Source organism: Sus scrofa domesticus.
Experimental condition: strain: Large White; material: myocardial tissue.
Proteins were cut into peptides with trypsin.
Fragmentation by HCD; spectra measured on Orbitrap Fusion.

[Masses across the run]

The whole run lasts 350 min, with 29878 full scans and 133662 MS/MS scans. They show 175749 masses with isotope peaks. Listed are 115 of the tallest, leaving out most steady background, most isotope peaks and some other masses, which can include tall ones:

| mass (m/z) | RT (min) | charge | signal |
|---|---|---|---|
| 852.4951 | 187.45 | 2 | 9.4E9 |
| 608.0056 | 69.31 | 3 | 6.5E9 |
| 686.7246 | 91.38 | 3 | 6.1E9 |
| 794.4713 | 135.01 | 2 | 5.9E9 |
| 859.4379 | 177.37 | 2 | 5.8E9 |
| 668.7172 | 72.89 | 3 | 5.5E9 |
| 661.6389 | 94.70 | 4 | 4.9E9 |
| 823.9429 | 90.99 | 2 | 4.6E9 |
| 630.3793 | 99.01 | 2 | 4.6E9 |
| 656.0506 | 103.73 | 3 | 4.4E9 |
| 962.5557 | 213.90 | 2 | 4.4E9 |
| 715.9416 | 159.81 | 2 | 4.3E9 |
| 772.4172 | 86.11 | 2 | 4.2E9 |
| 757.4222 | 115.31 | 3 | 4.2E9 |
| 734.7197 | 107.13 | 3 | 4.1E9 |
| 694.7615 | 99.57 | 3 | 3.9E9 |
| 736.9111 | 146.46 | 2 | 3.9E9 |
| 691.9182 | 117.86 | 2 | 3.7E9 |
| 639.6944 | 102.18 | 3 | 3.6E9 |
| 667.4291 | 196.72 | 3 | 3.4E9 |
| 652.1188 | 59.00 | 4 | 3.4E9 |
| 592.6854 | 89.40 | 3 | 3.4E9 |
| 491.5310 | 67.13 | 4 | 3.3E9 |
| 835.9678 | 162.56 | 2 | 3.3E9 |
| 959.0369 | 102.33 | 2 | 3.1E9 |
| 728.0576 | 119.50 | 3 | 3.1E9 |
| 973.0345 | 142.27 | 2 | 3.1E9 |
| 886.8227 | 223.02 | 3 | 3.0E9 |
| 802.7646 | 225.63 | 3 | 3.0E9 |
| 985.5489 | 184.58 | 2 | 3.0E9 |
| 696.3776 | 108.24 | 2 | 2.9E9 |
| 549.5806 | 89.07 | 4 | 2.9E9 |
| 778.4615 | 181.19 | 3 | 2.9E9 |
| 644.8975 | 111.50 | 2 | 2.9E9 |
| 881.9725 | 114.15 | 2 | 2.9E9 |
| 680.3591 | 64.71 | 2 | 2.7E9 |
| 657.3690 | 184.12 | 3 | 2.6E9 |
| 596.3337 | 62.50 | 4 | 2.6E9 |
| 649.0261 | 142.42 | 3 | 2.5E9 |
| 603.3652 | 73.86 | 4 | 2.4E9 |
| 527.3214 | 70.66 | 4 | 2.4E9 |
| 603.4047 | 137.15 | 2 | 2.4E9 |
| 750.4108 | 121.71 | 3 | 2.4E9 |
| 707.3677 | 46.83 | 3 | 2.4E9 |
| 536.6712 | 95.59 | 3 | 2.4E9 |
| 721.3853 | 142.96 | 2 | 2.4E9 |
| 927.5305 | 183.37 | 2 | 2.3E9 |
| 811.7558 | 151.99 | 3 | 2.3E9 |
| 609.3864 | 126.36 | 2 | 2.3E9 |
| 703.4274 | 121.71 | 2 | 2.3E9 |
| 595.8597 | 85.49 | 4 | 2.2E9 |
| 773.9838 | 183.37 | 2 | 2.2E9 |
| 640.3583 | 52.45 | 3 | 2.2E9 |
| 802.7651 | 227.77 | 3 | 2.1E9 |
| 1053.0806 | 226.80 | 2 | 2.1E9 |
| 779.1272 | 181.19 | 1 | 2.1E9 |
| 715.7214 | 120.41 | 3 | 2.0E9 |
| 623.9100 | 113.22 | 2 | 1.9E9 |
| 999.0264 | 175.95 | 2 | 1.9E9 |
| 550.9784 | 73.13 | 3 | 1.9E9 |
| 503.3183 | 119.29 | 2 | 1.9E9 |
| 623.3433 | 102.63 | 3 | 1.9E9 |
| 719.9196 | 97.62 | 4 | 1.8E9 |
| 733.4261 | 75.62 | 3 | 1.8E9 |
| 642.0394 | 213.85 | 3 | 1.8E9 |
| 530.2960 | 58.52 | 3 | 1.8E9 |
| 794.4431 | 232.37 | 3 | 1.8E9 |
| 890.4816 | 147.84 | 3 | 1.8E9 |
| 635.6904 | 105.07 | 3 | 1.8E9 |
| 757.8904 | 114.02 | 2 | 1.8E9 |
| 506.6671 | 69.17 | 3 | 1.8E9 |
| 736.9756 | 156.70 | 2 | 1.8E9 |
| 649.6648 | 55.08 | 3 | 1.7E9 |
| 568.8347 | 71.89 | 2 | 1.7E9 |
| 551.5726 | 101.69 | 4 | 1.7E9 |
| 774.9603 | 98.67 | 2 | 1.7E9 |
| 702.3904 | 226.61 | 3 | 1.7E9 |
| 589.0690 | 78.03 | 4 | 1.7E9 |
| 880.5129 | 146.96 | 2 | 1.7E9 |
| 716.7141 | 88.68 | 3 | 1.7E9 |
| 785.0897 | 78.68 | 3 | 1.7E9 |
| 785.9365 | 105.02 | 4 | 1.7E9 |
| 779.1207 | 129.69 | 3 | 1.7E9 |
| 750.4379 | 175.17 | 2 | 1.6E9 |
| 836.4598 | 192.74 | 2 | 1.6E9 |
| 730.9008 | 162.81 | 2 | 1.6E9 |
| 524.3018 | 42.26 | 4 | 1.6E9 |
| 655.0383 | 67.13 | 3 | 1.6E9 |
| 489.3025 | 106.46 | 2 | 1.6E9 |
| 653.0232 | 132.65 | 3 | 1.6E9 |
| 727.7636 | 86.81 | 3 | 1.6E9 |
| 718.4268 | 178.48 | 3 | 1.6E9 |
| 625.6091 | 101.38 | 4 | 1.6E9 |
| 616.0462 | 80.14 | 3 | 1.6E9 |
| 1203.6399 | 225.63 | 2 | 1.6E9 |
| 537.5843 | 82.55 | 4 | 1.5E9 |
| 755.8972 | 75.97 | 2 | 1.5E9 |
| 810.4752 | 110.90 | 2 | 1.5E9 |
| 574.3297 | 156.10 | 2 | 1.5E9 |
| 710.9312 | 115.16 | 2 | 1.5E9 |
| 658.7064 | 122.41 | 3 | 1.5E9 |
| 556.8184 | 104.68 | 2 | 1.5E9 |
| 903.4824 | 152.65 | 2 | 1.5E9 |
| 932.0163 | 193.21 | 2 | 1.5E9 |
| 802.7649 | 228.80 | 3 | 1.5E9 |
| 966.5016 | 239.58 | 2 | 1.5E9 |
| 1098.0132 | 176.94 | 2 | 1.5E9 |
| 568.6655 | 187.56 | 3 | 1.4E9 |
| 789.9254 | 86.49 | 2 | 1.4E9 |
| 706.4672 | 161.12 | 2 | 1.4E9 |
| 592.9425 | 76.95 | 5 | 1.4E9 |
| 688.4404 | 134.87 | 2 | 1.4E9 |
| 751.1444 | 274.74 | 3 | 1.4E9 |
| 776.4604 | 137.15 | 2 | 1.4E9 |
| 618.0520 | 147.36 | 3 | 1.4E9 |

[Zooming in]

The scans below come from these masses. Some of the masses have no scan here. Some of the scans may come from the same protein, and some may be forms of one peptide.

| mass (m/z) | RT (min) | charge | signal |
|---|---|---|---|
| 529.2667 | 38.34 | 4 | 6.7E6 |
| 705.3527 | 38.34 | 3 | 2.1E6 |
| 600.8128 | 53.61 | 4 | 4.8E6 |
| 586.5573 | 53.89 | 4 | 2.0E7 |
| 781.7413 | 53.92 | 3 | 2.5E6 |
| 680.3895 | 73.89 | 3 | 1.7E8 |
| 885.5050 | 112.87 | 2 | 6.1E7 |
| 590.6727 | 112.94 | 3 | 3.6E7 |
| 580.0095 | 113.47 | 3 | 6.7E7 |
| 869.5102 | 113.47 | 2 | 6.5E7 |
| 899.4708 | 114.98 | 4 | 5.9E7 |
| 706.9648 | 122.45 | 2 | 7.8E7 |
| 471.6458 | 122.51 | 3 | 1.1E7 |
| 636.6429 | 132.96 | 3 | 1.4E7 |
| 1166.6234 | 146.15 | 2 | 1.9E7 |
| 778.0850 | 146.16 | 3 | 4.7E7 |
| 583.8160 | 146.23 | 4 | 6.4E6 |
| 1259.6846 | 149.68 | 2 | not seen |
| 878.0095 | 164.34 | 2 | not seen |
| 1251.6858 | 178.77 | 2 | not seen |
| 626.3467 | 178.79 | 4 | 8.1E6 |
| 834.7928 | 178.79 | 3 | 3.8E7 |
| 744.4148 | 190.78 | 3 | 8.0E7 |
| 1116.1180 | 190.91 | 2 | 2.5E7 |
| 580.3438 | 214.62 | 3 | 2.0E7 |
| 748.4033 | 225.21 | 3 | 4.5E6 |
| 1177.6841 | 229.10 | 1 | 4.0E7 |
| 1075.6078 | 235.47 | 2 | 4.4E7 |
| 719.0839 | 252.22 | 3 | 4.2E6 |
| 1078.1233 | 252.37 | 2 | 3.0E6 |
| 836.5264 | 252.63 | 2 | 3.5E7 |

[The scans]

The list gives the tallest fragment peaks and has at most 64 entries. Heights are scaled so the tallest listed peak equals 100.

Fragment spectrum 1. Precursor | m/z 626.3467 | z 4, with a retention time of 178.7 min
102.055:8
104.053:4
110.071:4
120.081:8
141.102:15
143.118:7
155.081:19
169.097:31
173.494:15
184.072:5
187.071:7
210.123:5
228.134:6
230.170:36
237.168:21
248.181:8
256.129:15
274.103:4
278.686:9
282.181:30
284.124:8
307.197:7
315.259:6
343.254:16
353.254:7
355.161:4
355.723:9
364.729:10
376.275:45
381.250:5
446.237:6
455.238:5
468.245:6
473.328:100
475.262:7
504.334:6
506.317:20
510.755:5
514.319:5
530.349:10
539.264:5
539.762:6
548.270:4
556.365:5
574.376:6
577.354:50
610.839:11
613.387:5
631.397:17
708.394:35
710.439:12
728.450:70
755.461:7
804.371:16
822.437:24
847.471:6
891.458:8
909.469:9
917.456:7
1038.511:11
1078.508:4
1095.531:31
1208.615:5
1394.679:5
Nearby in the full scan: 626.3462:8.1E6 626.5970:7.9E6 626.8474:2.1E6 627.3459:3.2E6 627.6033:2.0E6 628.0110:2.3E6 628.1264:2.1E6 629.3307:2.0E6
Putative peptide: (+229.16)-IYAMNSEGIGEPALVPGTPK(+229.16) (prob. 0.99)
Matched peaks: 102.055 = immonium E; 104.053 = immonium M; 141.102 = int PA-CO; 155.081 = int PG; 169.097 = int PA; 187.071 = int EG; 228.134 = int GIG; 230.170 = cleaved tag; 237.168 = y2++; 256.129 = int PGT; 274.103 = int SEG; 278.686 = y3-H2O++; 282.181 = int PAL; 284.124 = int GEP; 307.197 = y4-H2O++; 315.259 = a1; 343.254 = b1; 355.161 = int GEPA; 355.723 = y5-H2O++; 364.729 = y5++; 376.275 = y1; 381.250 = int PALV; 473.328 = y2; 506.317 = b2; 556.365 = y3-H2O; 574.376 = y3; 577.354 = b3; 613.387 = y4-H2O; 631.397 = y4; 708.394 = b4; 710.439 = y5-H2O; 728.450 = y5; 822.437 = b5; 891.458 = b6-H2O; 909.469 = b6; 1038.511 = b7; 1078.508 = b8-NH3; 1095.531 = b8; 1208.615 = b9; 1394.679 = b11

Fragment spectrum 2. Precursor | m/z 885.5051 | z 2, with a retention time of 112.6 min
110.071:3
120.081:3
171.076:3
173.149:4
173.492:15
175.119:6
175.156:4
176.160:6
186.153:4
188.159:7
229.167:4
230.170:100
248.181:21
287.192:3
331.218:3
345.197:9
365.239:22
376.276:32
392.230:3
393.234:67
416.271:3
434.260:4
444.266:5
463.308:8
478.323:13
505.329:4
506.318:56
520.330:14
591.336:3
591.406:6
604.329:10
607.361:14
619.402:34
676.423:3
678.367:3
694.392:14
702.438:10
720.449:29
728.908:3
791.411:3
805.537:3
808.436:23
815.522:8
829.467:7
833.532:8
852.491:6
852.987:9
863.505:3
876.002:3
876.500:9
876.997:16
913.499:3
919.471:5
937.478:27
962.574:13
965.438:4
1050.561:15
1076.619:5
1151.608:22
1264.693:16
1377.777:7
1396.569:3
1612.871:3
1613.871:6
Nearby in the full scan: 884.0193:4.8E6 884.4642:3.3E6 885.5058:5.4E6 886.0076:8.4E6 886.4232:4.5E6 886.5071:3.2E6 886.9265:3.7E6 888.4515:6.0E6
Putative peptide: (+229.16)-YILTIENSSGSK(+229.16) (prob. 0.99)
Matched peaks: 230.170 = cleaved tag; 365.239 = a1; 376.276 = y1; 393.234 = b1; 463.308 = y2; 478.323 = a2; 506.318 = b2; 520.330 = y3; 591.406 = a3; 607.361 = y4; 619.402 = b3; 694.392 = y5; 702.438 = b4-H2O; 720.449 = b4; 791.411 = y6-NH3; 805.537 = a5; 808.436 = y6; 815.522 = b5-H2O; 833.532 = b5; 876.500 = parent-H2O++; 876.997 = parent-NH3++; 919.471 = y7-H2O; 937.478 = y7; 962.574 = b6; 1050.561 = y8; 1076.619 = b7; 1151.608 = y9; 1264.693 = y10; 1377.777 = y11

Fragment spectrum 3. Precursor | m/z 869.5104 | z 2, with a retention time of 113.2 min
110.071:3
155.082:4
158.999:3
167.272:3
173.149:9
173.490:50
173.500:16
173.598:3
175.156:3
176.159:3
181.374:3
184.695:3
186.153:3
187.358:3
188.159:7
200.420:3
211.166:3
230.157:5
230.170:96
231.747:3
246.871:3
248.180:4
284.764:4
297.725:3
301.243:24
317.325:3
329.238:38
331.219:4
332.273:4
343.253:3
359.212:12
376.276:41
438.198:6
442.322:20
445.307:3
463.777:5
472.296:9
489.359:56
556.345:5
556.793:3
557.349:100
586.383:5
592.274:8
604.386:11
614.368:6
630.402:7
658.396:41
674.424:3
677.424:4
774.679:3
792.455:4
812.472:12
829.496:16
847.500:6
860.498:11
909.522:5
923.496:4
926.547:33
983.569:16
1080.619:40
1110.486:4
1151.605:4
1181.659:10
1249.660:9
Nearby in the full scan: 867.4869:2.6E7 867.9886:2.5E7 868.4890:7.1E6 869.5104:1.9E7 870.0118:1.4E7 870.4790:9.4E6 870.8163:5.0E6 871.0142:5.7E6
Putative peptide: (+229.16)-VLDTPGPPQDLK(+229.16) (prob. 0.99)
Matched peaks: 155.082 = int PG; 230.170 = cleaved tag; 301.243 = a1; 329.238 = b1; 376.276 = y1; 438.198 = int PPQD; 442.322 = b2; 463.777 = y6++; 489.359 = y2; 557.349 = b3; 592.274 = int PGPPQD; 604.386 = y3; 630.402 = a4; 658.396 = b4; 812.472 = b6; 829.496 = y5; 860.498 = parent-H2O++; 909.522 = b7; 926.547 = y6; 983.569 = y7; 1080.619 = y8; 1249.660 = b10

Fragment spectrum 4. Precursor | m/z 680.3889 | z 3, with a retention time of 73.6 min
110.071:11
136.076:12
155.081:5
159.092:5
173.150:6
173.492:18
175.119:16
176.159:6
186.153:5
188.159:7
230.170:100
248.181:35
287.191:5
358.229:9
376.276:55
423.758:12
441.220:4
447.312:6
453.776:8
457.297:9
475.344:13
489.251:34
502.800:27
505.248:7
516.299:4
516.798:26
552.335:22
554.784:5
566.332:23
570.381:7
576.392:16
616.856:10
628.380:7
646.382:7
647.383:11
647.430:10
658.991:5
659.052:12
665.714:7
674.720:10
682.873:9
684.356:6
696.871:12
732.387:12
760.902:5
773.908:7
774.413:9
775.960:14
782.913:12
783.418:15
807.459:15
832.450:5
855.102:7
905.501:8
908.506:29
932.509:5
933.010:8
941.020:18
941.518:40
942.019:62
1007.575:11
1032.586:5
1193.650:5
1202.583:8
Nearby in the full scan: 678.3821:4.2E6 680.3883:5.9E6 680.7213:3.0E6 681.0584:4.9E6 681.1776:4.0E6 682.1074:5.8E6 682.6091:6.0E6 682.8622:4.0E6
Putative peptide: (+229.16)-GSDK(+229.16)WVTC(+57.02)ATVK(+229.16) (prob. 0.99)
Matched peaks: 159.092 = immonium W; 230.170 = cleaved tag; 287.191 = b1; 376.276 = y1; 423.758 = b4++; 475.344 = y2; 489.251 = b3; 516.798 = b5++; 566.332 = b6++; 576.392 = y3; 616.856 = b7++; 647.430 = y4; 674.720 = parent-NH3+++; 696.871 = b8++; 732.387 = b9++; 773.908 = b10-H2O++; 774.413 = b10-H2O++ M+1; 775.960 = y9++; 782.913 = b10++; 783.418 = b10++ M+1; 807.459 = y5; 832.450 = b11++; 908.506 = y6; 1007.575 = y7; 1032.586 = b5; 1193.650 = y8

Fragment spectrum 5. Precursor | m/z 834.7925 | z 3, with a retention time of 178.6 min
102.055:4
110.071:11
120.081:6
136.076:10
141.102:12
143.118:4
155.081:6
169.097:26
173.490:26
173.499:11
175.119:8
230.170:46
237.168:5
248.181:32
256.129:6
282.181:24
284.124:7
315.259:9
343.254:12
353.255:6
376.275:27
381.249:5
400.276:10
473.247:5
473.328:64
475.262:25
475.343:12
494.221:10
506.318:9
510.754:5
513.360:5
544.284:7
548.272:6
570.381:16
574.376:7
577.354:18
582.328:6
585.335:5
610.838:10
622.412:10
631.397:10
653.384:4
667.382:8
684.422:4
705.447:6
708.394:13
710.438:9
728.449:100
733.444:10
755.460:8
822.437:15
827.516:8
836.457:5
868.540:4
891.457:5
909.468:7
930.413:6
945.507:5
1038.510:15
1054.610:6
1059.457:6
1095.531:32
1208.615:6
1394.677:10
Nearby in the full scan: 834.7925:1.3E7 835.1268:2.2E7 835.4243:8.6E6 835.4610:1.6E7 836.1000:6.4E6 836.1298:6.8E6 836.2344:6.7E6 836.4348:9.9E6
Same neutral mass as scan 1, at another charge and at about the same time. Recurring here: that scan's b9, b11, y1, y2, y2++, y3, y4 and y5.
Putative peptide: (+229.16)-IYAMNSEGIGEPALVPGTPK(+229.16) (prob. 0.99)
Matched peaks: 102.055 = immonium E; 136.076 = immonium Y; 141.102 = int PA-CO; 155.081 = int PG; 169.097 = int PA; 230.170 = cleaved tag; 237.168 = y2++; 256.129 = int PGT; 282.181 = int PAL; 284.124 = int GEP; 315.259 = a1; 343.254 = b1; 376.275 = y1; 381.249 = int PALV; 473.328 = y2; 506.318 = b2; 574.376 = y3; 577.354 = b3; 631.397 = y4; 708.394 = b4; 710.438 = y5-H2O; 728.449 = y5; 822.437 = b5; 827.516 = y6; 891.457 = b6-H2O; 909.468 = b6; 1038.510 = b7; 1095.531 = b8; 1208.615 = b9; 1394.677 = b11

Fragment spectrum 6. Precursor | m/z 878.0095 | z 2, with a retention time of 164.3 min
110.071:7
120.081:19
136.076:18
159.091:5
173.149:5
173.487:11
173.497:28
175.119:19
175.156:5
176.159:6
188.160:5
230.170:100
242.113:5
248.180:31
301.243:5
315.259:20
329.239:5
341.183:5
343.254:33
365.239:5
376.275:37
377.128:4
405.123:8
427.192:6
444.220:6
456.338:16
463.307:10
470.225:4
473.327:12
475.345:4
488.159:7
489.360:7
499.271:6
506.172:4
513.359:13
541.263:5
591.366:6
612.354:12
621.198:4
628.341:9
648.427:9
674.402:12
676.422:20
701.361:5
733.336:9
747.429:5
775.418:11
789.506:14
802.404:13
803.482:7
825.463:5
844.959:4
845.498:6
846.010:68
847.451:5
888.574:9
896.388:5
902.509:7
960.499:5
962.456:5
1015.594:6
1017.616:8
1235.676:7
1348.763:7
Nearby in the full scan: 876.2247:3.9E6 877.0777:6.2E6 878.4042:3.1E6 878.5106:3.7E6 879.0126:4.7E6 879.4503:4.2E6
Putative peptide: (+229.16)-ILGYIVEM(+15.99)QSK(+229.16) (prob. 0.99)
Matched peaks: 136.076 = immonium Y; 230.170 = cleaved tag; 315.259 = a1; 343.254 = b1; 376.275 = y1; 456.338 = b2; 463.307 = y2; 513.359 = b3; 591.366 = y3; 648.427 = a4; 674.402 = y4-CH4SO; 676.422 = b4; 789.506 = b5; 846.010 = parent-CH4SO++; 888.574 = b6; 902.509 = y6-CH4SO; 1015.594 = y7-CH4SO; 1017.616 = b7; 1235.676 = y9-CH4SO; 1348.763 = y10-CH4SO

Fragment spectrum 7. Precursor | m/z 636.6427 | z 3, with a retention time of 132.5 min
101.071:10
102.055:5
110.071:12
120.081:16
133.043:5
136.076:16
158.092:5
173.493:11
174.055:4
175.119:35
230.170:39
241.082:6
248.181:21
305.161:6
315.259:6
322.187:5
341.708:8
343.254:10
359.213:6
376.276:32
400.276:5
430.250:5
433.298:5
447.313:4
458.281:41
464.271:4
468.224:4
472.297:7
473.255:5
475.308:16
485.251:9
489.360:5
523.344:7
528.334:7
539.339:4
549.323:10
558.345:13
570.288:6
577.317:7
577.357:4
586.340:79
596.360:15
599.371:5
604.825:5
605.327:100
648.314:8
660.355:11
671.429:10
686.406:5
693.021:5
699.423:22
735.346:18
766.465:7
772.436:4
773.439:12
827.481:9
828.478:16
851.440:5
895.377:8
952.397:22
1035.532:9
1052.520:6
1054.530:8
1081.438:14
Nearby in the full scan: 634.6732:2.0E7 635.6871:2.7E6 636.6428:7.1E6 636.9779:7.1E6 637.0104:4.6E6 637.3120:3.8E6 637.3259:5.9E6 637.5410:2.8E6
Putative peptide: no peptide assigned

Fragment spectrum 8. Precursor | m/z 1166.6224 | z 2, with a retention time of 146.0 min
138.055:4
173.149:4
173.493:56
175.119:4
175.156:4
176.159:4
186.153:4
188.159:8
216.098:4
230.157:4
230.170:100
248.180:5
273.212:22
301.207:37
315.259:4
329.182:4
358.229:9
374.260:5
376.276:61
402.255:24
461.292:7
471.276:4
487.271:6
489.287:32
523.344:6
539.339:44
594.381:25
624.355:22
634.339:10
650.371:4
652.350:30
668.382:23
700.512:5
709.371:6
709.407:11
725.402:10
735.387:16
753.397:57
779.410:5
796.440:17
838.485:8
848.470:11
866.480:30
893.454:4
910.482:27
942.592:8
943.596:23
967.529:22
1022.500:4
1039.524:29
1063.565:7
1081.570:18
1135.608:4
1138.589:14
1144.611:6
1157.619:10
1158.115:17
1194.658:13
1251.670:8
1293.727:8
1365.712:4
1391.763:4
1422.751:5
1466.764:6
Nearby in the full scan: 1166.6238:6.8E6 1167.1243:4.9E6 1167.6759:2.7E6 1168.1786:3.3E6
Putative peptide: (+229.16)-ATSYTITNLVENQEYK(+229.16) (prob. 0.99)
Matched peaks: 216.098 = int TN; 230.170 = cleaved tag; 273.212 = a1; 301.207 = b1; 329.182 = int ITN; 374.260 = a2; 376.276 = y1; 402.255 = b2; 461.292 = a3; 471.276 = b3-H2O; 489.287 = b3; 539.339 = y2; 624.355 = a4; 634.339 = b4-H2O; 650.371 = y3-H2O; 652.350 = b4; 668.382 = y3; 725.402 = a5; 735.387 = b5-H2O; 753.397 = b5; 779.410 = y4-NH3; 796.440 = y4; 838.485 = a6; 848.470 = b6-H2O; 866.480 = b6; 893.454 = y5-NH3; 910.482 = y5; 967.529 = b7; 1022.500 = y6-NH3; 1039.524 = y6; 1063.565 = b8-H2O; 1081.570 = b8; 1138.589 = y7; 1157.619 = parent-H2O++; 1158.115 = parent-NH3++; 1194.658 = b9; 1251.670 = y8; 1293.727 = b10; 1365.712 = y9; 1466.764 = y10

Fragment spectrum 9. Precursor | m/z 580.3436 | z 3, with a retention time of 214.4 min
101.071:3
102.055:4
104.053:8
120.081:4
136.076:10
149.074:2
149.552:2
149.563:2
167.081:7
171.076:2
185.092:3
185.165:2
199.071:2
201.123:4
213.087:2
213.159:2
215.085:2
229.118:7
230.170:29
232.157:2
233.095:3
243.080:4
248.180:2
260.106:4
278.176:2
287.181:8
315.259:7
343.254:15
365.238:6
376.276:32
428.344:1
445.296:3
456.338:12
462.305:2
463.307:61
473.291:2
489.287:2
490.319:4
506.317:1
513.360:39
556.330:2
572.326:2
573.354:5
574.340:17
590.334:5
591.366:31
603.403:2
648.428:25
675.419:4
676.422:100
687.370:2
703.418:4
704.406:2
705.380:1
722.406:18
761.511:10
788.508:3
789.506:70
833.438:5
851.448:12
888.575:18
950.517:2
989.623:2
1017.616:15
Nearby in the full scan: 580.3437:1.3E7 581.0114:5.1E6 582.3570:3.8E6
Against scan 6, the neutral mass is about 16.00 Da lighter. The peaks in common include that scan's b3, b4, b5, b6, b7, y1, y2 and y3.
Putative peptide: (+229.16)-ILGYIVEMQSK(+229.16) (prob. 0.99)
Matched peaks: 101.071 = immonium Q; 102.055 = immonium E; 104.053 = immonium M; 136.076 = immonium Y; 185.165 = int IV-CO; 201.123 = int VE-CO; 213.159 = int IV; 229.118 = int VE; 230.170 = cleaved tag; 232.157 = y2++; 260.106 = int MQ; 287.181 = y3-H2O++; 315.259 = a1; 343.254 = b1; 376.276 = y1; 428.344 = a2; 445.296 = y2-H2O; 456.338 = b2; 463.307 = y2; 513.360 = b3; 573.354 = y3-H2O; 574.340 = parent-H2O+++; 591.366 = y3; 648.428 = a4; 676.422 = b4; 705.380 = y4-NH3; 722.406 = y4; 761.511 = a5; 789.506 = b5; 833.438 = y5-H2O; 851.448 = y5; 888.575 = b6; 950.517 = y6; 989.623 = a7; 1017.616 = b7

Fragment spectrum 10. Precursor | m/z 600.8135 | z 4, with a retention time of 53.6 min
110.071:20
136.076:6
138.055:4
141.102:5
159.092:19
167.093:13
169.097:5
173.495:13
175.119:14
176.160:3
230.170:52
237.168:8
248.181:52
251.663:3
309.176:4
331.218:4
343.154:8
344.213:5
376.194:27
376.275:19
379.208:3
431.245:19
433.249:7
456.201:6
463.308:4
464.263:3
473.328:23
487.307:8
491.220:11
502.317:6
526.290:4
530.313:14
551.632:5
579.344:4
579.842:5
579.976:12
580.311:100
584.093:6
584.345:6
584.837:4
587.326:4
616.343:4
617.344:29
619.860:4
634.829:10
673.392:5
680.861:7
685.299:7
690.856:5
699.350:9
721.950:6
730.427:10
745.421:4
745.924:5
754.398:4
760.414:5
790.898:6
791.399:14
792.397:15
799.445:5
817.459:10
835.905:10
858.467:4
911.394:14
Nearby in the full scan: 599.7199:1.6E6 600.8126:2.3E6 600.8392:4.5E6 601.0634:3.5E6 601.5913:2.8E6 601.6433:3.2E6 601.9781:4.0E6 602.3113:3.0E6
Putative peptide: (+229.16)-NSVSLSWEK(+229.16)PEH(+57.02)DGGSR (prob. 0.90)
Matched peaks: 110.071 = immonium H; 159.092 = immonium W; 175.119 = y1; 230.170 = cleaved tag; 343.154 = y6++; 344.213 = b1; 376.194 = y4; 431.245 = b2; 456.201 = y8++; 491.220 = y5; 502.317 = a3; 530.313 = b3; 617.344 = b4; 634.829 = y9++; 685.299 = y6; 699.350 = y10++; 730.427 = b5; 745.421 = b9++; 745.924 = b9++ M+1; 760.414 = int SWEK(+229.16); 792.397 = y11++; 799.445 = b6-H2O; 817.459 = b6; 835.905 = y12++; 858.467 = b11++; 911.394 = y8

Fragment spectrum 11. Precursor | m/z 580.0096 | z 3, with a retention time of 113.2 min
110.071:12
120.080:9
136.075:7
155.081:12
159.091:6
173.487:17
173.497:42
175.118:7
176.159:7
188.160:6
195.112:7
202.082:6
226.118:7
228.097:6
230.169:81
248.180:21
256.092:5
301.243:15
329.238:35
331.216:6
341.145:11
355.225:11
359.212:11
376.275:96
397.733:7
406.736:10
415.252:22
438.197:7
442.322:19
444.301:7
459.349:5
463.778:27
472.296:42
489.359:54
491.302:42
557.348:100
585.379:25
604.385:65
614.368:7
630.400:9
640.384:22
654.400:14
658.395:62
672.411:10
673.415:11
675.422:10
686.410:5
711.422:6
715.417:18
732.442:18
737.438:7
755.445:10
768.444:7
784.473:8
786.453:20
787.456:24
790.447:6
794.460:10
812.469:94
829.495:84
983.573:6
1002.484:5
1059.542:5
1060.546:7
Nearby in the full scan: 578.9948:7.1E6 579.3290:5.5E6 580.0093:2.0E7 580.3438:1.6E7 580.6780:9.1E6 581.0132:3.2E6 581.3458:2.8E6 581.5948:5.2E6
Same neutral mass as scan 3, at another charge and at about the same time. The peaks in common include that scan's b4, b6, y1, y2, y3, y5, y6++ and y7.
Putative peptide: (+229.16)-VLDTPGPPQDLK(+229.16) (prob. 0.99)
Matched peaks: 155.081 = int PG; 195.112 = int PP; 226.118 = int PQ; 230.169 = cleaved tag; 301.243 = a1; 329.238 = b1; 341.145 = int PQD; 376.275 = y1; 406.736 = y5-NH3++; 415.252 = y5++; 438.197 = int PPQD; 442.322 = b2; 463.778 = y6++; 489.359 = y2; 557.348 = b3; 604.385 = y3; 630.400 = a4; 640.384 = b4-H2O; 658.395 = b4; 715.417 = y4-NH3; 732.442 = y4; 737.438 = b5-H2O; 755.445 = b5; 784.473 = a6; 794.460 = b6-H2O; 812.469 = b6; 829.495 = y5; 983.573 = y7

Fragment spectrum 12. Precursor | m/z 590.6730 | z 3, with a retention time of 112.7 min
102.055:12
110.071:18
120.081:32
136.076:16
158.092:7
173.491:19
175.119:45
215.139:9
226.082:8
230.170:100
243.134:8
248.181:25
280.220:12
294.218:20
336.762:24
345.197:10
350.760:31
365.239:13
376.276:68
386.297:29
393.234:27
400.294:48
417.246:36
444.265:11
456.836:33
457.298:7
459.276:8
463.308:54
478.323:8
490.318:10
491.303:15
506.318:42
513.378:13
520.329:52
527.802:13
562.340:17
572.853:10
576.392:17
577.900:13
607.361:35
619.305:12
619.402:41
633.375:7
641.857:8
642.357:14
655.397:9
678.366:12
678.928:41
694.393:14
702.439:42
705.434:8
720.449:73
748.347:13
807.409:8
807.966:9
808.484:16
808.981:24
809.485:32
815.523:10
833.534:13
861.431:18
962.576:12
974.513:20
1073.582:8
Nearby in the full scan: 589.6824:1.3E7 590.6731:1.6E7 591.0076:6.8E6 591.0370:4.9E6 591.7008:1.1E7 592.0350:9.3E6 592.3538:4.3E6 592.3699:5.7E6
Same neutral mass as scan 2, at another charge and at about the same time. Recurring here: that scan's b4, b5, b6, y1, y2, y3, y4 and y5.
Putative peptide: (+229.16)-YILTIENSSGSK(+229.16) (prob. 0.99)
Matched peaks: 102.055 = immonium E; 136.076 = immonium Y; 230.170 = cleaved tag; 365.239 = a1; 376.276 = y1; 393.234 = b1; 463.308 = y2; 478.323 = a2; 506.318 = b2; 520.329 = y3; 607.361 = y4; 619.402 = b3; 694.393 = y5; 702.439 = b4-H2O; 720.449 = b4; 815.523 = b5-H2O; 833.534 = b5; 962.576 = b6

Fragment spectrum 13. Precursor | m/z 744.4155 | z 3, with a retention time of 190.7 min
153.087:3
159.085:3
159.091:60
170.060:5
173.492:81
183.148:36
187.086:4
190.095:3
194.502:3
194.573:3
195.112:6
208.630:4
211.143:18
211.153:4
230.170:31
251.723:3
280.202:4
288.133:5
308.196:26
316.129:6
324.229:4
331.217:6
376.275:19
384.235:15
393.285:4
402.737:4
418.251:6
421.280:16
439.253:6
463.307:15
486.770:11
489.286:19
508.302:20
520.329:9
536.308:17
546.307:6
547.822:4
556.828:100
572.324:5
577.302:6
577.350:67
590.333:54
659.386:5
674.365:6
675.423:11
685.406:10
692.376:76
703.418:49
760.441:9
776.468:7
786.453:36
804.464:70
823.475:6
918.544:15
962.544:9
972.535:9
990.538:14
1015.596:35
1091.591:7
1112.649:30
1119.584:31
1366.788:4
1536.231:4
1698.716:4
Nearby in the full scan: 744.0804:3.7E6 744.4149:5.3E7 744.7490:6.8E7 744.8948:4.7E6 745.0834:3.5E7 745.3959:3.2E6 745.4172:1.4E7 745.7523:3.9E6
Putative peptide: (+229.16)-TSATLTWEPPLLDGGSK(+229.16) (prob. 0.99)
Matched peaks: 159.091 = immonium W; 183.148 = int PL-CO; 195.112 = int PP; 211.143 = int PL; 230.170 = cleaved tag; 288.133 = int TW; 308.196 = int PPL; 316.129 = int WE; 324.229 = int PLL; 331.217 = b1; 376.275 = y1; 418.251 = b2; 421.280 = int PPLL; 439.253 = int PLLD; 463.307 = y2; 489.286 = b3; 508.302 = y8++; 520.329 = y3; 536.308 = int PPLLD; 547.822 = y9-H2O++; 556.828 = y9++; 572.324 = b4-H2O; 577.350 = y4; 590.333 = b4; 674.365 = y5-H2O; 675.423 = a5; 685.406 = b5-H2O; 692.376 = y5; 703.418 = b5; 776.468 = a6; 786.453 = b6-H2O; 804.464 = b6; 918.544 = y7; 962.544 = a7; 972.535 = b7-H2O; 990.538 = b7; 1015.596 = y8; 1091.591 = a8; 1112.649 = y9; 1119.584 = b8

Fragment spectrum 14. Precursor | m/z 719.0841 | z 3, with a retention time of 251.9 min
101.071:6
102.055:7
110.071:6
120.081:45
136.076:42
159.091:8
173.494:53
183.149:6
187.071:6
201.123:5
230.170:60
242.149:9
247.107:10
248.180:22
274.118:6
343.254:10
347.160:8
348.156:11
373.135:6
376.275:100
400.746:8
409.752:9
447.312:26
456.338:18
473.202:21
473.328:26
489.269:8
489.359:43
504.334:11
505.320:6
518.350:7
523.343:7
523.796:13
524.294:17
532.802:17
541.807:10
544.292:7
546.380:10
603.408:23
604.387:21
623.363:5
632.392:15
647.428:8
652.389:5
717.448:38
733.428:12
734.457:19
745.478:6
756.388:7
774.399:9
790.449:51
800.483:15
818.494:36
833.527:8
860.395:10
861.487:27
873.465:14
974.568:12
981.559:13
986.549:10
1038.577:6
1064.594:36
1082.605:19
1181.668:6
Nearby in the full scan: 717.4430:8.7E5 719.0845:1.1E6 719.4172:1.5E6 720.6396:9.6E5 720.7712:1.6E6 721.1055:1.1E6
Putative peptide: (+229.16)-LLFNTYTVLAGEDLK(+229.16) (prob. 0.99)
Matched peaks: 102.055 = immonium E; 120.081 = immonium F; 136.076 = immonium Y; 187.071 = int GE; 201.123 = int TV; 230.170 = cleaved tag; 242.149 = int LAG; 343.254 = b1; 373.135 = int AGED; 376.275 = y1; 456.338 = b2; 489.359 = y2; 603.408 = b3; 604.387 = y3; 717.448 = b4; 733.428 = y4; 790.449 = y5; 800.483 = b5-H2O; 818.494 = b5; 861.487 = y6; 974.568 = y7; 981.559 = b6; 1064.594 = b7-H2O; 1082.605 = b7; 1181.668 = b8

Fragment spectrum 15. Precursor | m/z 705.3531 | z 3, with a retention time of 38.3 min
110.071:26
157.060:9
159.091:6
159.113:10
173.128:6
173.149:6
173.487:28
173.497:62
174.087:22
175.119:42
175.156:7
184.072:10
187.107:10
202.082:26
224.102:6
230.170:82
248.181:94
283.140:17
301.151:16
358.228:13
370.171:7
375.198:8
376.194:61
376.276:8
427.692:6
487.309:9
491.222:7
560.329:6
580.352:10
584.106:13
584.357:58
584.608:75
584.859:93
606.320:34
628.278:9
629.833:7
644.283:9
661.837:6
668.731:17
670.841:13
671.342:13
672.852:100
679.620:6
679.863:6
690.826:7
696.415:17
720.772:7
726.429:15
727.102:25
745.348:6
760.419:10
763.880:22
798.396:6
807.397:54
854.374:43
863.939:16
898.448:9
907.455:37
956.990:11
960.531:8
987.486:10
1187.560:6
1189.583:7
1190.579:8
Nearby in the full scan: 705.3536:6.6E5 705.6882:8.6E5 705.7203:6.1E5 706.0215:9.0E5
Compared with scan 10, this peptide measures about 286.19 Da lighter. The peaks in common include that scan's y1, y4 and y5.
Putative peptide: NSVSLSWEK(+229.16)PEHDGGSR (prob. 0.99)
Matched peaks: 110.071 = immonium H; 159.091 = immonium W; 174.087 = a2; 175.119 = y1; 184.072 = b2-H2O; 202.082 = b2; 230.170 = cleaved tag; 283.140 = b3-H2O; 301.151 = b3; 370.171 = b4-H2O; 376.194 = y4; 427.692 = y8++; 491.222 = y5; 584.357 = int EK(+229.16)P; 606.320 = y9++; 628.278 = y6; 661.837 = y10-H2O++; 670.841 = y10++; 671.342 = y10++ M+1; 760.419 = int SWEK(+229.16); 763.880 = y11++; 798.396 = y12-H2O++; 807.397 = y12++; 854.374 = y8; 863.939 = y13++; 898.448 = b14++; 907.455 = y14++; 956.990 = y15++

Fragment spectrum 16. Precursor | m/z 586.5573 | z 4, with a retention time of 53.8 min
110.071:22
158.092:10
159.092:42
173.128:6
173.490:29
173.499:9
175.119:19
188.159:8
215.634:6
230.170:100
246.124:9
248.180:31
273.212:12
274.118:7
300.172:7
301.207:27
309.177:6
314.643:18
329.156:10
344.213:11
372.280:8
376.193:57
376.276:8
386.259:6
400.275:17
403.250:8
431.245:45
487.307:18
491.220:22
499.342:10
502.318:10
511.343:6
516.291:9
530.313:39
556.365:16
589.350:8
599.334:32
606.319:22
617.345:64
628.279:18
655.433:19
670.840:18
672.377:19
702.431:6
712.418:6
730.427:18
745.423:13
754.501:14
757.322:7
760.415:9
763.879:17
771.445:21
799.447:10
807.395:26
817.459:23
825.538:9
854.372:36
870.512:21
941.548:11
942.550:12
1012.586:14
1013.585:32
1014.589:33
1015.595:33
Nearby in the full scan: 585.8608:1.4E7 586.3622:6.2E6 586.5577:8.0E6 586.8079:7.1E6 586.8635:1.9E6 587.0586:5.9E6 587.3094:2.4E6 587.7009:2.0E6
Relative to scan 10, this peptide measures about 57.02 Da lighter. Recurring here: scan 10's b3, b4, b5, b6, b9++, y1, y4 and y5. Moved by the same mass, divided by the ion's charge: that scan's y6 to 628.279, y6++ to 314.643, y8 to 854.372, y9++ to 606.319, y10++ to 670.840.
Putative peptide: (+229.16)-NSVSLSWEK(+229.16)PEHDGGSR (prob. 0.99)
Matched peaks: 110.071 = immonium H; 158.092 = y1-NH3; 159.092 = immonium W; 175.119 = y1; 230.170 = cleaved tag; 246.124 = int SW-CO; 274.118 = int SW; 314.643 = y6++; 344.213 = b1; 376.193 = y4; 403.250 = a2; 431.245 = b2; 487.307 = int EK(+229.16); 491.220 = y5; 502.318 = a3; 530.313 = b3; 589.350 = a4; 599.334 = b4-H2O; 606.319 = y9++; 617.345 = b4; 628.279 = y6; 670.840 = y10++; 702.431 = a5; 712.418 = b5-H2O; 730.427 = b5; 745.423 = b9++; 757.322 = y7; 760.415 = int SWEK(+229.16); 763.879 = y11++; 799.447 = b6-H2O; 807.395 = y12++; 817.459 = b6; 854.372 = y8
Another precursor seems to contribute: (+229.16)-AVVGVVAGGGR/2 at m/z 585.86, with 400.275 = b2; 499.342 = b3; 516.291 = y6; 556.365 = b4; 655.433 = b5; 672.377 = y8; 754.501 = b6; 771.445 = y9; 825.538 = b7; 870.512 = y10

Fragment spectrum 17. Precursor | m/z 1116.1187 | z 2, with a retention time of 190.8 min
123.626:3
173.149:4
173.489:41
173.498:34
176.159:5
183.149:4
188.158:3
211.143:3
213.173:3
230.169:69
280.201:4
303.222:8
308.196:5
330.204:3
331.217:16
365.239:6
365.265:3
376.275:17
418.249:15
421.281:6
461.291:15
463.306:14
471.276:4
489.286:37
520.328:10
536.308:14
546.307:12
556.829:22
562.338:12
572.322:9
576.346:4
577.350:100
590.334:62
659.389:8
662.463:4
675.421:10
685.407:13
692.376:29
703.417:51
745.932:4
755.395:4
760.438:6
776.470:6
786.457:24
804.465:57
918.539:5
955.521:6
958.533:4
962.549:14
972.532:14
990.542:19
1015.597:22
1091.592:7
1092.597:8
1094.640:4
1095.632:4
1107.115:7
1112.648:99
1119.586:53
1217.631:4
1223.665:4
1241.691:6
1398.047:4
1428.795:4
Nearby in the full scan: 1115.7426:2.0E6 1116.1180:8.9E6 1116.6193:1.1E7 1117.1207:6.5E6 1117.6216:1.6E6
Same neutral mass as scan 13, in a different charge state and at about the same time. The peaks in common include scan 13's y2, y3, y4, y5, y7, y8, y9 and y9++.
Putative peptide: (+229.16)-TSATLTWEPPLLDGGSK(+229.16) (prob. 0.99)
Matched peaks: 183.149 = int PL-CO; 211.143 = int PL; 230.169 = cleaved tag; 303.222 = a1; 308.196 = int PPL; 331.217 = b1; 376.275 = y1; 418.249 = b2; 421.281 = int PPLL; 461.291 = a3; 463.306 = y2; 471.276 = b3-H2O; 489.286 = b3; 520.328 = y3; 536.308 = int PPLLD; 556.829 = y9++; 562.338 = a4; 572.322 = b4-H2O; 577.350 = y4; 590.334 = b4; 675.421 = a5; 685.407 = b5-H2O; 692.376 = y5; 703.417 = b5; 776.470 = a6; 786.457 = b6-H2O; 804.465 = b6; 918.539 = y7; 962.549 = a7; 972.532 = b7-H2O; 990.542 = b7; 1015.597 = y8; 1091.592 = a8; 1092.597 = a8 M+1; 1094.640 = y9-H2O; 1095.632 = y9-NH3; 1107.115 = parent-H2O++; 1112.648 = y9; 1119.586 = b8; 1241.691 = y10

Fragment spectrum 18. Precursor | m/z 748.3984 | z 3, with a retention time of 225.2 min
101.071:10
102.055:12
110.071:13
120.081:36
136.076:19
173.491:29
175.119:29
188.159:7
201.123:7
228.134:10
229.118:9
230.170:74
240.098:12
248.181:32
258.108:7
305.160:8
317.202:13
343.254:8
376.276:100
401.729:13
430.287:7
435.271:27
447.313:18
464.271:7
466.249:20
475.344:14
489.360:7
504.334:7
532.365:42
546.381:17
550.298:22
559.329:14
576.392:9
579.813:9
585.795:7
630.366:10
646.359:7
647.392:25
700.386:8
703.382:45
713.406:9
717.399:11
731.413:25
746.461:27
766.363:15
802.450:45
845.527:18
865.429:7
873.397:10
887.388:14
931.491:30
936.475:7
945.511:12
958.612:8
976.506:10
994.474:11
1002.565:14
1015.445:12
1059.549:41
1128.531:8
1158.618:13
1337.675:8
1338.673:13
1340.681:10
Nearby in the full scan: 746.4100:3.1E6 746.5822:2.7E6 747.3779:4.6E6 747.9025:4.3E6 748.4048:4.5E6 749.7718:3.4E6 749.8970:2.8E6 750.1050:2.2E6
Putative peptide: (+229.16)-VTEATITGLIQGEEYSFR (prob. 0.99)
Matched peaks: 101.071 = immonium Q; 102.055 = immonium E; 120.081 = immonium F; 136.076 = immonium Y; 175.119 = y1; 230.170 = cleaved tag; 305.160 = y2-NH3; 430.287 = b2; 559.329 = b3; 630.366 = b4; 713.406 = b5-H2O; 731.413 = b5; 887.388 = y7; 1002.565 = b8; 1015.445 = y8; 1128.531 = y9

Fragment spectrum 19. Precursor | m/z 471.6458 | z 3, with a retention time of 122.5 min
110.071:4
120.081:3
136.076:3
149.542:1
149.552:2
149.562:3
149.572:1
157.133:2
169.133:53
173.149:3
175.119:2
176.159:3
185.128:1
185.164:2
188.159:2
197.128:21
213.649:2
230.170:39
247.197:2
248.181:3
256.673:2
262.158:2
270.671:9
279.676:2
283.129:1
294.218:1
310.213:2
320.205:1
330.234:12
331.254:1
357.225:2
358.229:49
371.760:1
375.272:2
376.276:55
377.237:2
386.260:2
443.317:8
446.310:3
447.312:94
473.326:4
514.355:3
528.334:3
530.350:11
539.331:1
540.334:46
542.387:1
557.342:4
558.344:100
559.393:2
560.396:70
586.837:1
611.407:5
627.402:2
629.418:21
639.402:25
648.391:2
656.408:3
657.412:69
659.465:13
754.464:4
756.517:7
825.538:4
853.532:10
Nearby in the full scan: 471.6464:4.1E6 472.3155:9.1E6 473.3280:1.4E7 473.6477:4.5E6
Putative peptide: (+229.16)-QLSVPVIAK(+229.16) (prob. 0.99)
Matched peaks: 157.133 = int IA-CO; 169.133 = int VP-CO; 185.128 = int IA; 197.128 = int VP; 230.170 = cleaved tag; 310.213 = int PVI; 330.234 = y4++; 358.229 = b1; 376.276 = y1; 443.317 = a2; 447.312 = y2; 530.350 = a3; 540.334 = b3-H2O; 542.387 = y3-H2O; 558.344 = b3; 560.396 = y3; 629.418 = a4; 639.402 = b4-H2O; 657.412 = b4; 659.465 = y4; 754.464 = b5; 756.517 = y5; 825.538 = a6; 853.532 = b6

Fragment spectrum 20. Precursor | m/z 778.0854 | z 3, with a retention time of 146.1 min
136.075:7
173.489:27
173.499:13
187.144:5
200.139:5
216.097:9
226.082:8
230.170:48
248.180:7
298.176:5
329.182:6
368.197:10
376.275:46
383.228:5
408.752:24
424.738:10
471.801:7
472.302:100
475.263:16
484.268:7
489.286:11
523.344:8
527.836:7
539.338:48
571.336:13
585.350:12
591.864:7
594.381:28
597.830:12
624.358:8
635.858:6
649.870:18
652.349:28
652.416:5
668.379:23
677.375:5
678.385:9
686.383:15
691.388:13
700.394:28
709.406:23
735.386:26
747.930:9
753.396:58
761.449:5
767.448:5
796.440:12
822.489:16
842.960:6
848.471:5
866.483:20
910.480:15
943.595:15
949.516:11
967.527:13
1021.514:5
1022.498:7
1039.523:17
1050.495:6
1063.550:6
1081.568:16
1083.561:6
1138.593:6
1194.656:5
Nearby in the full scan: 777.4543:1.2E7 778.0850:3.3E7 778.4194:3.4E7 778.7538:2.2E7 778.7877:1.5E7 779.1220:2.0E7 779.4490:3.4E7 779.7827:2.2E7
The same neutral mass as scan 8, in a different charge state and at about the same time. Recurring here: that scan's b9, y1, y2, y3, y4, y5, y6 and y7.
Putative peptide: (+229.16)-ATSYTITNLVENQEYK(+229.16) (prob. 0.99)
Matched peaks: 136.075 = immonium Y; 230.170 = cleaved tag; 329.182 = int ITN; 376.275 = y1; 489.286 = b3; 539.338 = y2; 624.358 = a4; 652.349 = b4; 668.379 = y3; 735.386 = b5-H2O; 753.396 = b5; 796.440 = y4; 848.471 = b6-H2O; 866.483 = b6; 910.480 = y5; 949.516 = b7-H2O; 967.527 = b7; 1021.514 = y6-H2O; 1022.498 = y6-NH3; 1039.523 = y6; 1081.568 = b8; 1138.593 = y7; 1194.656 = b9

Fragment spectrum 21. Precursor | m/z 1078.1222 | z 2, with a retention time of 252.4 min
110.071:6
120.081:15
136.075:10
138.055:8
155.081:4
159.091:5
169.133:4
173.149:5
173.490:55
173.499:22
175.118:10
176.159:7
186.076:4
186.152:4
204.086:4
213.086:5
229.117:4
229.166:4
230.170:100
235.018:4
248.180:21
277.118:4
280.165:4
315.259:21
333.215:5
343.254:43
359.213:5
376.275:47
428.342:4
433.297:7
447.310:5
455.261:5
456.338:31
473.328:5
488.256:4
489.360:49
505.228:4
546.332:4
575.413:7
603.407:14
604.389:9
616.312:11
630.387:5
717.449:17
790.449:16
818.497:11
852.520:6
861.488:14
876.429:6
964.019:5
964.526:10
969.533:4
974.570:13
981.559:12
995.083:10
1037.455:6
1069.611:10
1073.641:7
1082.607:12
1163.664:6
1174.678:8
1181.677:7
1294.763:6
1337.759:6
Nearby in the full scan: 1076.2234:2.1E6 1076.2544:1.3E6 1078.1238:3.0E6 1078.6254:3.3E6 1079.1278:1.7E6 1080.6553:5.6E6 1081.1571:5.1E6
The same neutral mass as scan 14, in a different charge state and at about the same time. The peaks in common include scan 14's b7, b8, y1, y2, y3, y5, y6 and y7.
Putative peptide: (+229.16)-LLFNTYTVLAGEDLK(+229.16) (prob. 0.99)
Matched peaks: 120.081 = immonium F; 136.075 = immonium Y; 229.117 = int DL; 230.170 = cleaved tag; 315.259 = a1; 343.254 = b1; 376.275 = y1; 428.342 = a2; 456.338 = b2; 489.360 = y2; 575.413 = a3; 603.407 = b3; 604.389 = y3; 717.449 = b4; 790.449 = y5; 818.497 = b5; 861.488 = y6; 964.526 = b6-NH3; 974.570 = y7; 981.559 = b6; 1069.611 = parent-NH3++; 1073.641 = y8; 1082.607 = b7; 1163.664 = b8-H2O; 1174.678 = y9; 1181.677 = b8; 1294.763 = b9; 1337.759 = y10

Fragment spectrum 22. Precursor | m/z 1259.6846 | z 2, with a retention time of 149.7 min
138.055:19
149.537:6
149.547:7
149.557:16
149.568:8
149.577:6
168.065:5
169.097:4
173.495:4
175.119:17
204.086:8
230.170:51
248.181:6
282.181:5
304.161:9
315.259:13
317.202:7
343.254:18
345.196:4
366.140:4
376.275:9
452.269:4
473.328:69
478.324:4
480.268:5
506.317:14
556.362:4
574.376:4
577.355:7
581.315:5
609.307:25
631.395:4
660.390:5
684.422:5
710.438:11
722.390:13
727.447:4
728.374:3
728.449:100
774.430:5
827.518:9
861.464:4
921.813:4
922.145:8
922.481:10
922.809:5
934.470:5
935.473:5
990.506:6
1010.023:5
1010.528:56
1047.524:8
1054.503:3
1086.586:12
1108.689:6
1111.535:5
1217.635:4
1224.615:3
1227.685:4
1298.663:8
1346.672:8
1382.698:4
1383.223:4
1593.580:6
Against scan 1, this peptide measures about 16.00 Da heavier. Recurring here: that scan's b1, b2, b3, y1, y2, y3, y4 and y5. Shifted by that mass: scan 1's b7 to 1054.503, b8 to 1111.535, b9 to 1224.615.
Putative peptide: (+229.16)-IYAM(+15.99)NSEGIGEPALVPGTPK(+229.16) (prob. 0.99)
Matched peaks: 169.097 = int PA; 230.170 = cleaved tag; 282.181 = int PAL; 315.259 = a1; 343.254 = b1; 376.275 = y1; 473.328 = y2; 478.324 = a2; 506.317 = b2; 556.362 = y3-H2O; 574.376 = y3; 577.355 = b3; 631.395 = y4; 660.390 = b4-CH4SO; 710.438 = y5-H2O; 728.449 = y5; 774.430 = b5-CH4SO; 827.518 = y6; 861.464 = b6-CH4SO; 990.506 = b7-CH4SO; 1047.524 = b8-CH4SO; 1054.503 = b7; 1108.689 = y9; 1111.535 = b8; 1217.635 = b10-CH4SO; 1224.615 = b9; 1227.685 = parent-CH4SO++; 1346.672 = b11-CH4SO

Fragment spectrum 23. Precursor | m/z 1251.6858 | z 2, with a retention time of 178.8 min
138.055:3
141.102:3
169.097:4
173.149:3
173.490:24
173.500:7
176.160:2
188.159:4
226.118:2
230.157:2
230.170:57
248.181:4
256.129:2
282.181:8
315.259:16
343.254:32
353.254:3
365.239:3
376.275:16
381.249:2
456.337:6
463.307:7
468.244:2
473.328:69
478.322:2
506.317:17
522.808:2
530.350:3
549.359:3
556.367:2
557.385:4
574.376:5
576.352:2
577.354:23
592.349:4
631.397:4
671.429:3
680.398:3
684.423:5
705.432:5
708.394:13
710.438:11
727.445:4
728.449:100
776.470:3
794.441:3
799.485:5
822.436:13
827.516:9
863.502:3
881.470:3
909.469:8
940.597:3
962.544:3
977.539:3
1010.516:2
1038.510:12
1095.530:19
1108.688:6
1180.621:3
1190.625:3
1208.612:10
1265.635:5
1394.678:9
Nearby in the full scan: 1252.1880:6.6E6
The same neutral mass as scan 1, at another charge and at about the same time. Shared peaks include that scan's b8, b9, b11, y1, y2, y3, y4 and y5.
Putative peptide: (+229.16)-IYAMNSEGIGEPALVPGTPK(+229.16) (prob. 0.99)
Matched peaks: 141.102 = int PA-CO; 169.097 = int PA; 230.170 = cleaved tag; 256.129 = int PGT; 282.181 = int PAL; 315.259 = a1; 343.254 = b1; 376.275 = y1; 381.249 = int PALV; 473.328 = y2; 478.322 = a2; 506.317 = b2; 549.359 = a3; 556.367 = y3-H2O; 574.376 = y3; 577.354 = b3; 631.397 = y4; 680.398 = a4; 708.394 = b4; 710.438 = y5-H2O; 728.449 = y5; 794.441 = a5; 822.436 = b5; 827.516 = y6; 881.470 = a6; 909.469 = b6; 940.597 = y7; 1010.516 = a7; 1038.510 = b7; 1095.530 = b8; 1108.688 = y9; 1180.621 = a9; 1208.612 = b9; 1265.635 = b10; 1394.678 = b11

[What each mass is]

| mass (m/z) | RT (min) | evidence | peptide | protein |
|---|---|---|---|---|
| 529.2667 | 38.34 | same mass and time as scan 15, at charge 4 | NSVSLSWEK(+229.16)PEHDGGSR | Titin (A0A8D1CN76) |
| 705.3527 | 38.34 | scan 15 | NSVSLSWEK(+229.16)PEHDGGSR | Titin (A0A8D1CN76) |
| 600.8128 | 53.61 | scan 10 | (+229.16)-NSVSLSWEK(+229.16)PEH(+57.02)DGGSR | Titin (A0A8D1CN76) |
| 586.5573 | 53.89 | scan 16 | (+229.16)-NSVSLSWEK(+229.16)PEHDGGSR | Titin (A0A8D1CN76) |
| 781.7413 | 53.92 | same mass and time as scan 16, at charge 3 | (+229.16)-NSVSLSWEK(+229.16)PEHDGGSR | Titin (A0A8D1CN76) |
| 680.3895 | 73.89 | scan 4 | (+229.16)-GSDK(+229.16)WVTC(+57.02)ATVK(+229.16) | Titin (A0A8D1CN76) |
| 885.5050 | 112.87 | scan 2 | (+229.16)-YILTIENSSGSK(+229.16) | Titin (A0A8D1CN76) |
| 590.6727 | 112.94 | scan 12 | (+229.16)-YILTIENSSGSK(+229.16) | Titin (A0A8D1CN76) |
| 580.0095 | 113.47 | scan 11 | (+229.16)-VLDTPGPPQDLK(+229.16) | Titin (A0A8D1CN76) |
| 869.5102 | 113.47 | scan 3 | (+229.16)-VLDTPGPPQDLK(+229.16) | Titin (A0A8D1CN76) |
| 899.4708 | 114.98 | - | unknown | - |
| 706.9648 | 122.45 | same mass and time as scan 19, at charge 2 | (+229.16)-QLSVPVIAK(+229.16) | Titin (A0A8D1CN76) |
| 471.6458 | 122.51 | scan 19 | (+229.16)-QLSVPVIAK(+229.16) | Titin (A0A8D1CN76) |
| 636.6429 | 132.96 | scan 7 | unknown | - |
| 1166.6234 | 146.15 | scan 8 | (+229.16)-ATSYTITNLVENQEYK(+229.16) | Titin (A0A8D1CN76) |
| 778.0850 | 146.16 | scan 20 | (+229.16)-ATSYTITNLVENQEYK(+229.16) | Titin (A0A8D1CN76) |
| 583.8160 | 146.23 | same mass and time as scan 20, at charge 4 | (+229.16)-ATSYTITNLVENQEYK(+229.16) | Titin (A0A8D1CN76) |
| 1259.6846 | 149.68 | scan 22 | (+229.16)-IYAM(+15.99)NSEGIGEPALVPGTPK(+229.16) | Titin (A0A8D1CN76) |
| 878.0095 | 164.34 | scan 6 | (+229.16)-ILGYIVEM(+15.99)QSK(+229.16) | Titin (A0A8D1CN76) |
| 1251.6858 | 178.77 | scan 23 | (+229.16)-IYAMNSEGIGEPALVPGTPK(+229.16) | Titin (A0A8D1CN76) |
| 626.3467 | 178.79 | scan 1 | (+229.16)-IYAMNSEGIGEPALVPGTPK(+229.16) | Titin (A0A8D1CN76) |
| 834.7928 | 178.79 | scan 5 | (+229.16)-IYAMNSEGIGEPALVPGTPK(+229.16) | Titin (A0A8D1CN76) |
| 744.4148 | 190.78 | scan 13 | (+229.16)-TSATLTWEPPLLDGGSK(+229.16) | Titin (A0A8D1CN76) |
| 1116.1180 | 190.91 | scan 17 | (+229.16)-TSATLTWEPPLLDGGSK(+229.16) | Titin (A0A8D1CN76) |
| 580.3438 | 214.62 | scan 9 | (+229.16)-ILGYIVEMQSK(+229.16) | Titin (A0A8D1CN76) |
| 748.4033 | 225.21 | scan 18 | (+229.16)-VTEATITGLIQGEEYSFR | Titin (A0A8D1CN76) |
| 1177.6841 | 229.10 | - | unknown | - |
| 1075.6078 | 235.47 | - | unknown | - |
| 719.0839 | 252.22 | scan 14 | (+229.16)-LLFNTYTVLAGEDLK(+229.16) | Titin (A0A8D1CN76) |
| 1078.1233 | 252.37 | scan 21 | (+229.16)-LLFNTYTVLAGEDLK(+229.16) | Titin (A0A8D1CN76) |
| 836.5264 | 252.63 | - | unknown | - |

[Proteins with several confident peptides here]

- Scans 1, 2, 3, 4, 5, 6, 8, 9, 10, 11, 12, 13, 14, 15, 16, 17, 18, 19, 20, 21, 22 and 23: 11 peptides of Titin (A0A8D1CN76). These scans cover residues 15410-15425, 15428-15447, 15526-15537, 15545-15556, 15563-15579, 15660-15717, 15731-15739 and 15749-15763 of its 27023 residues.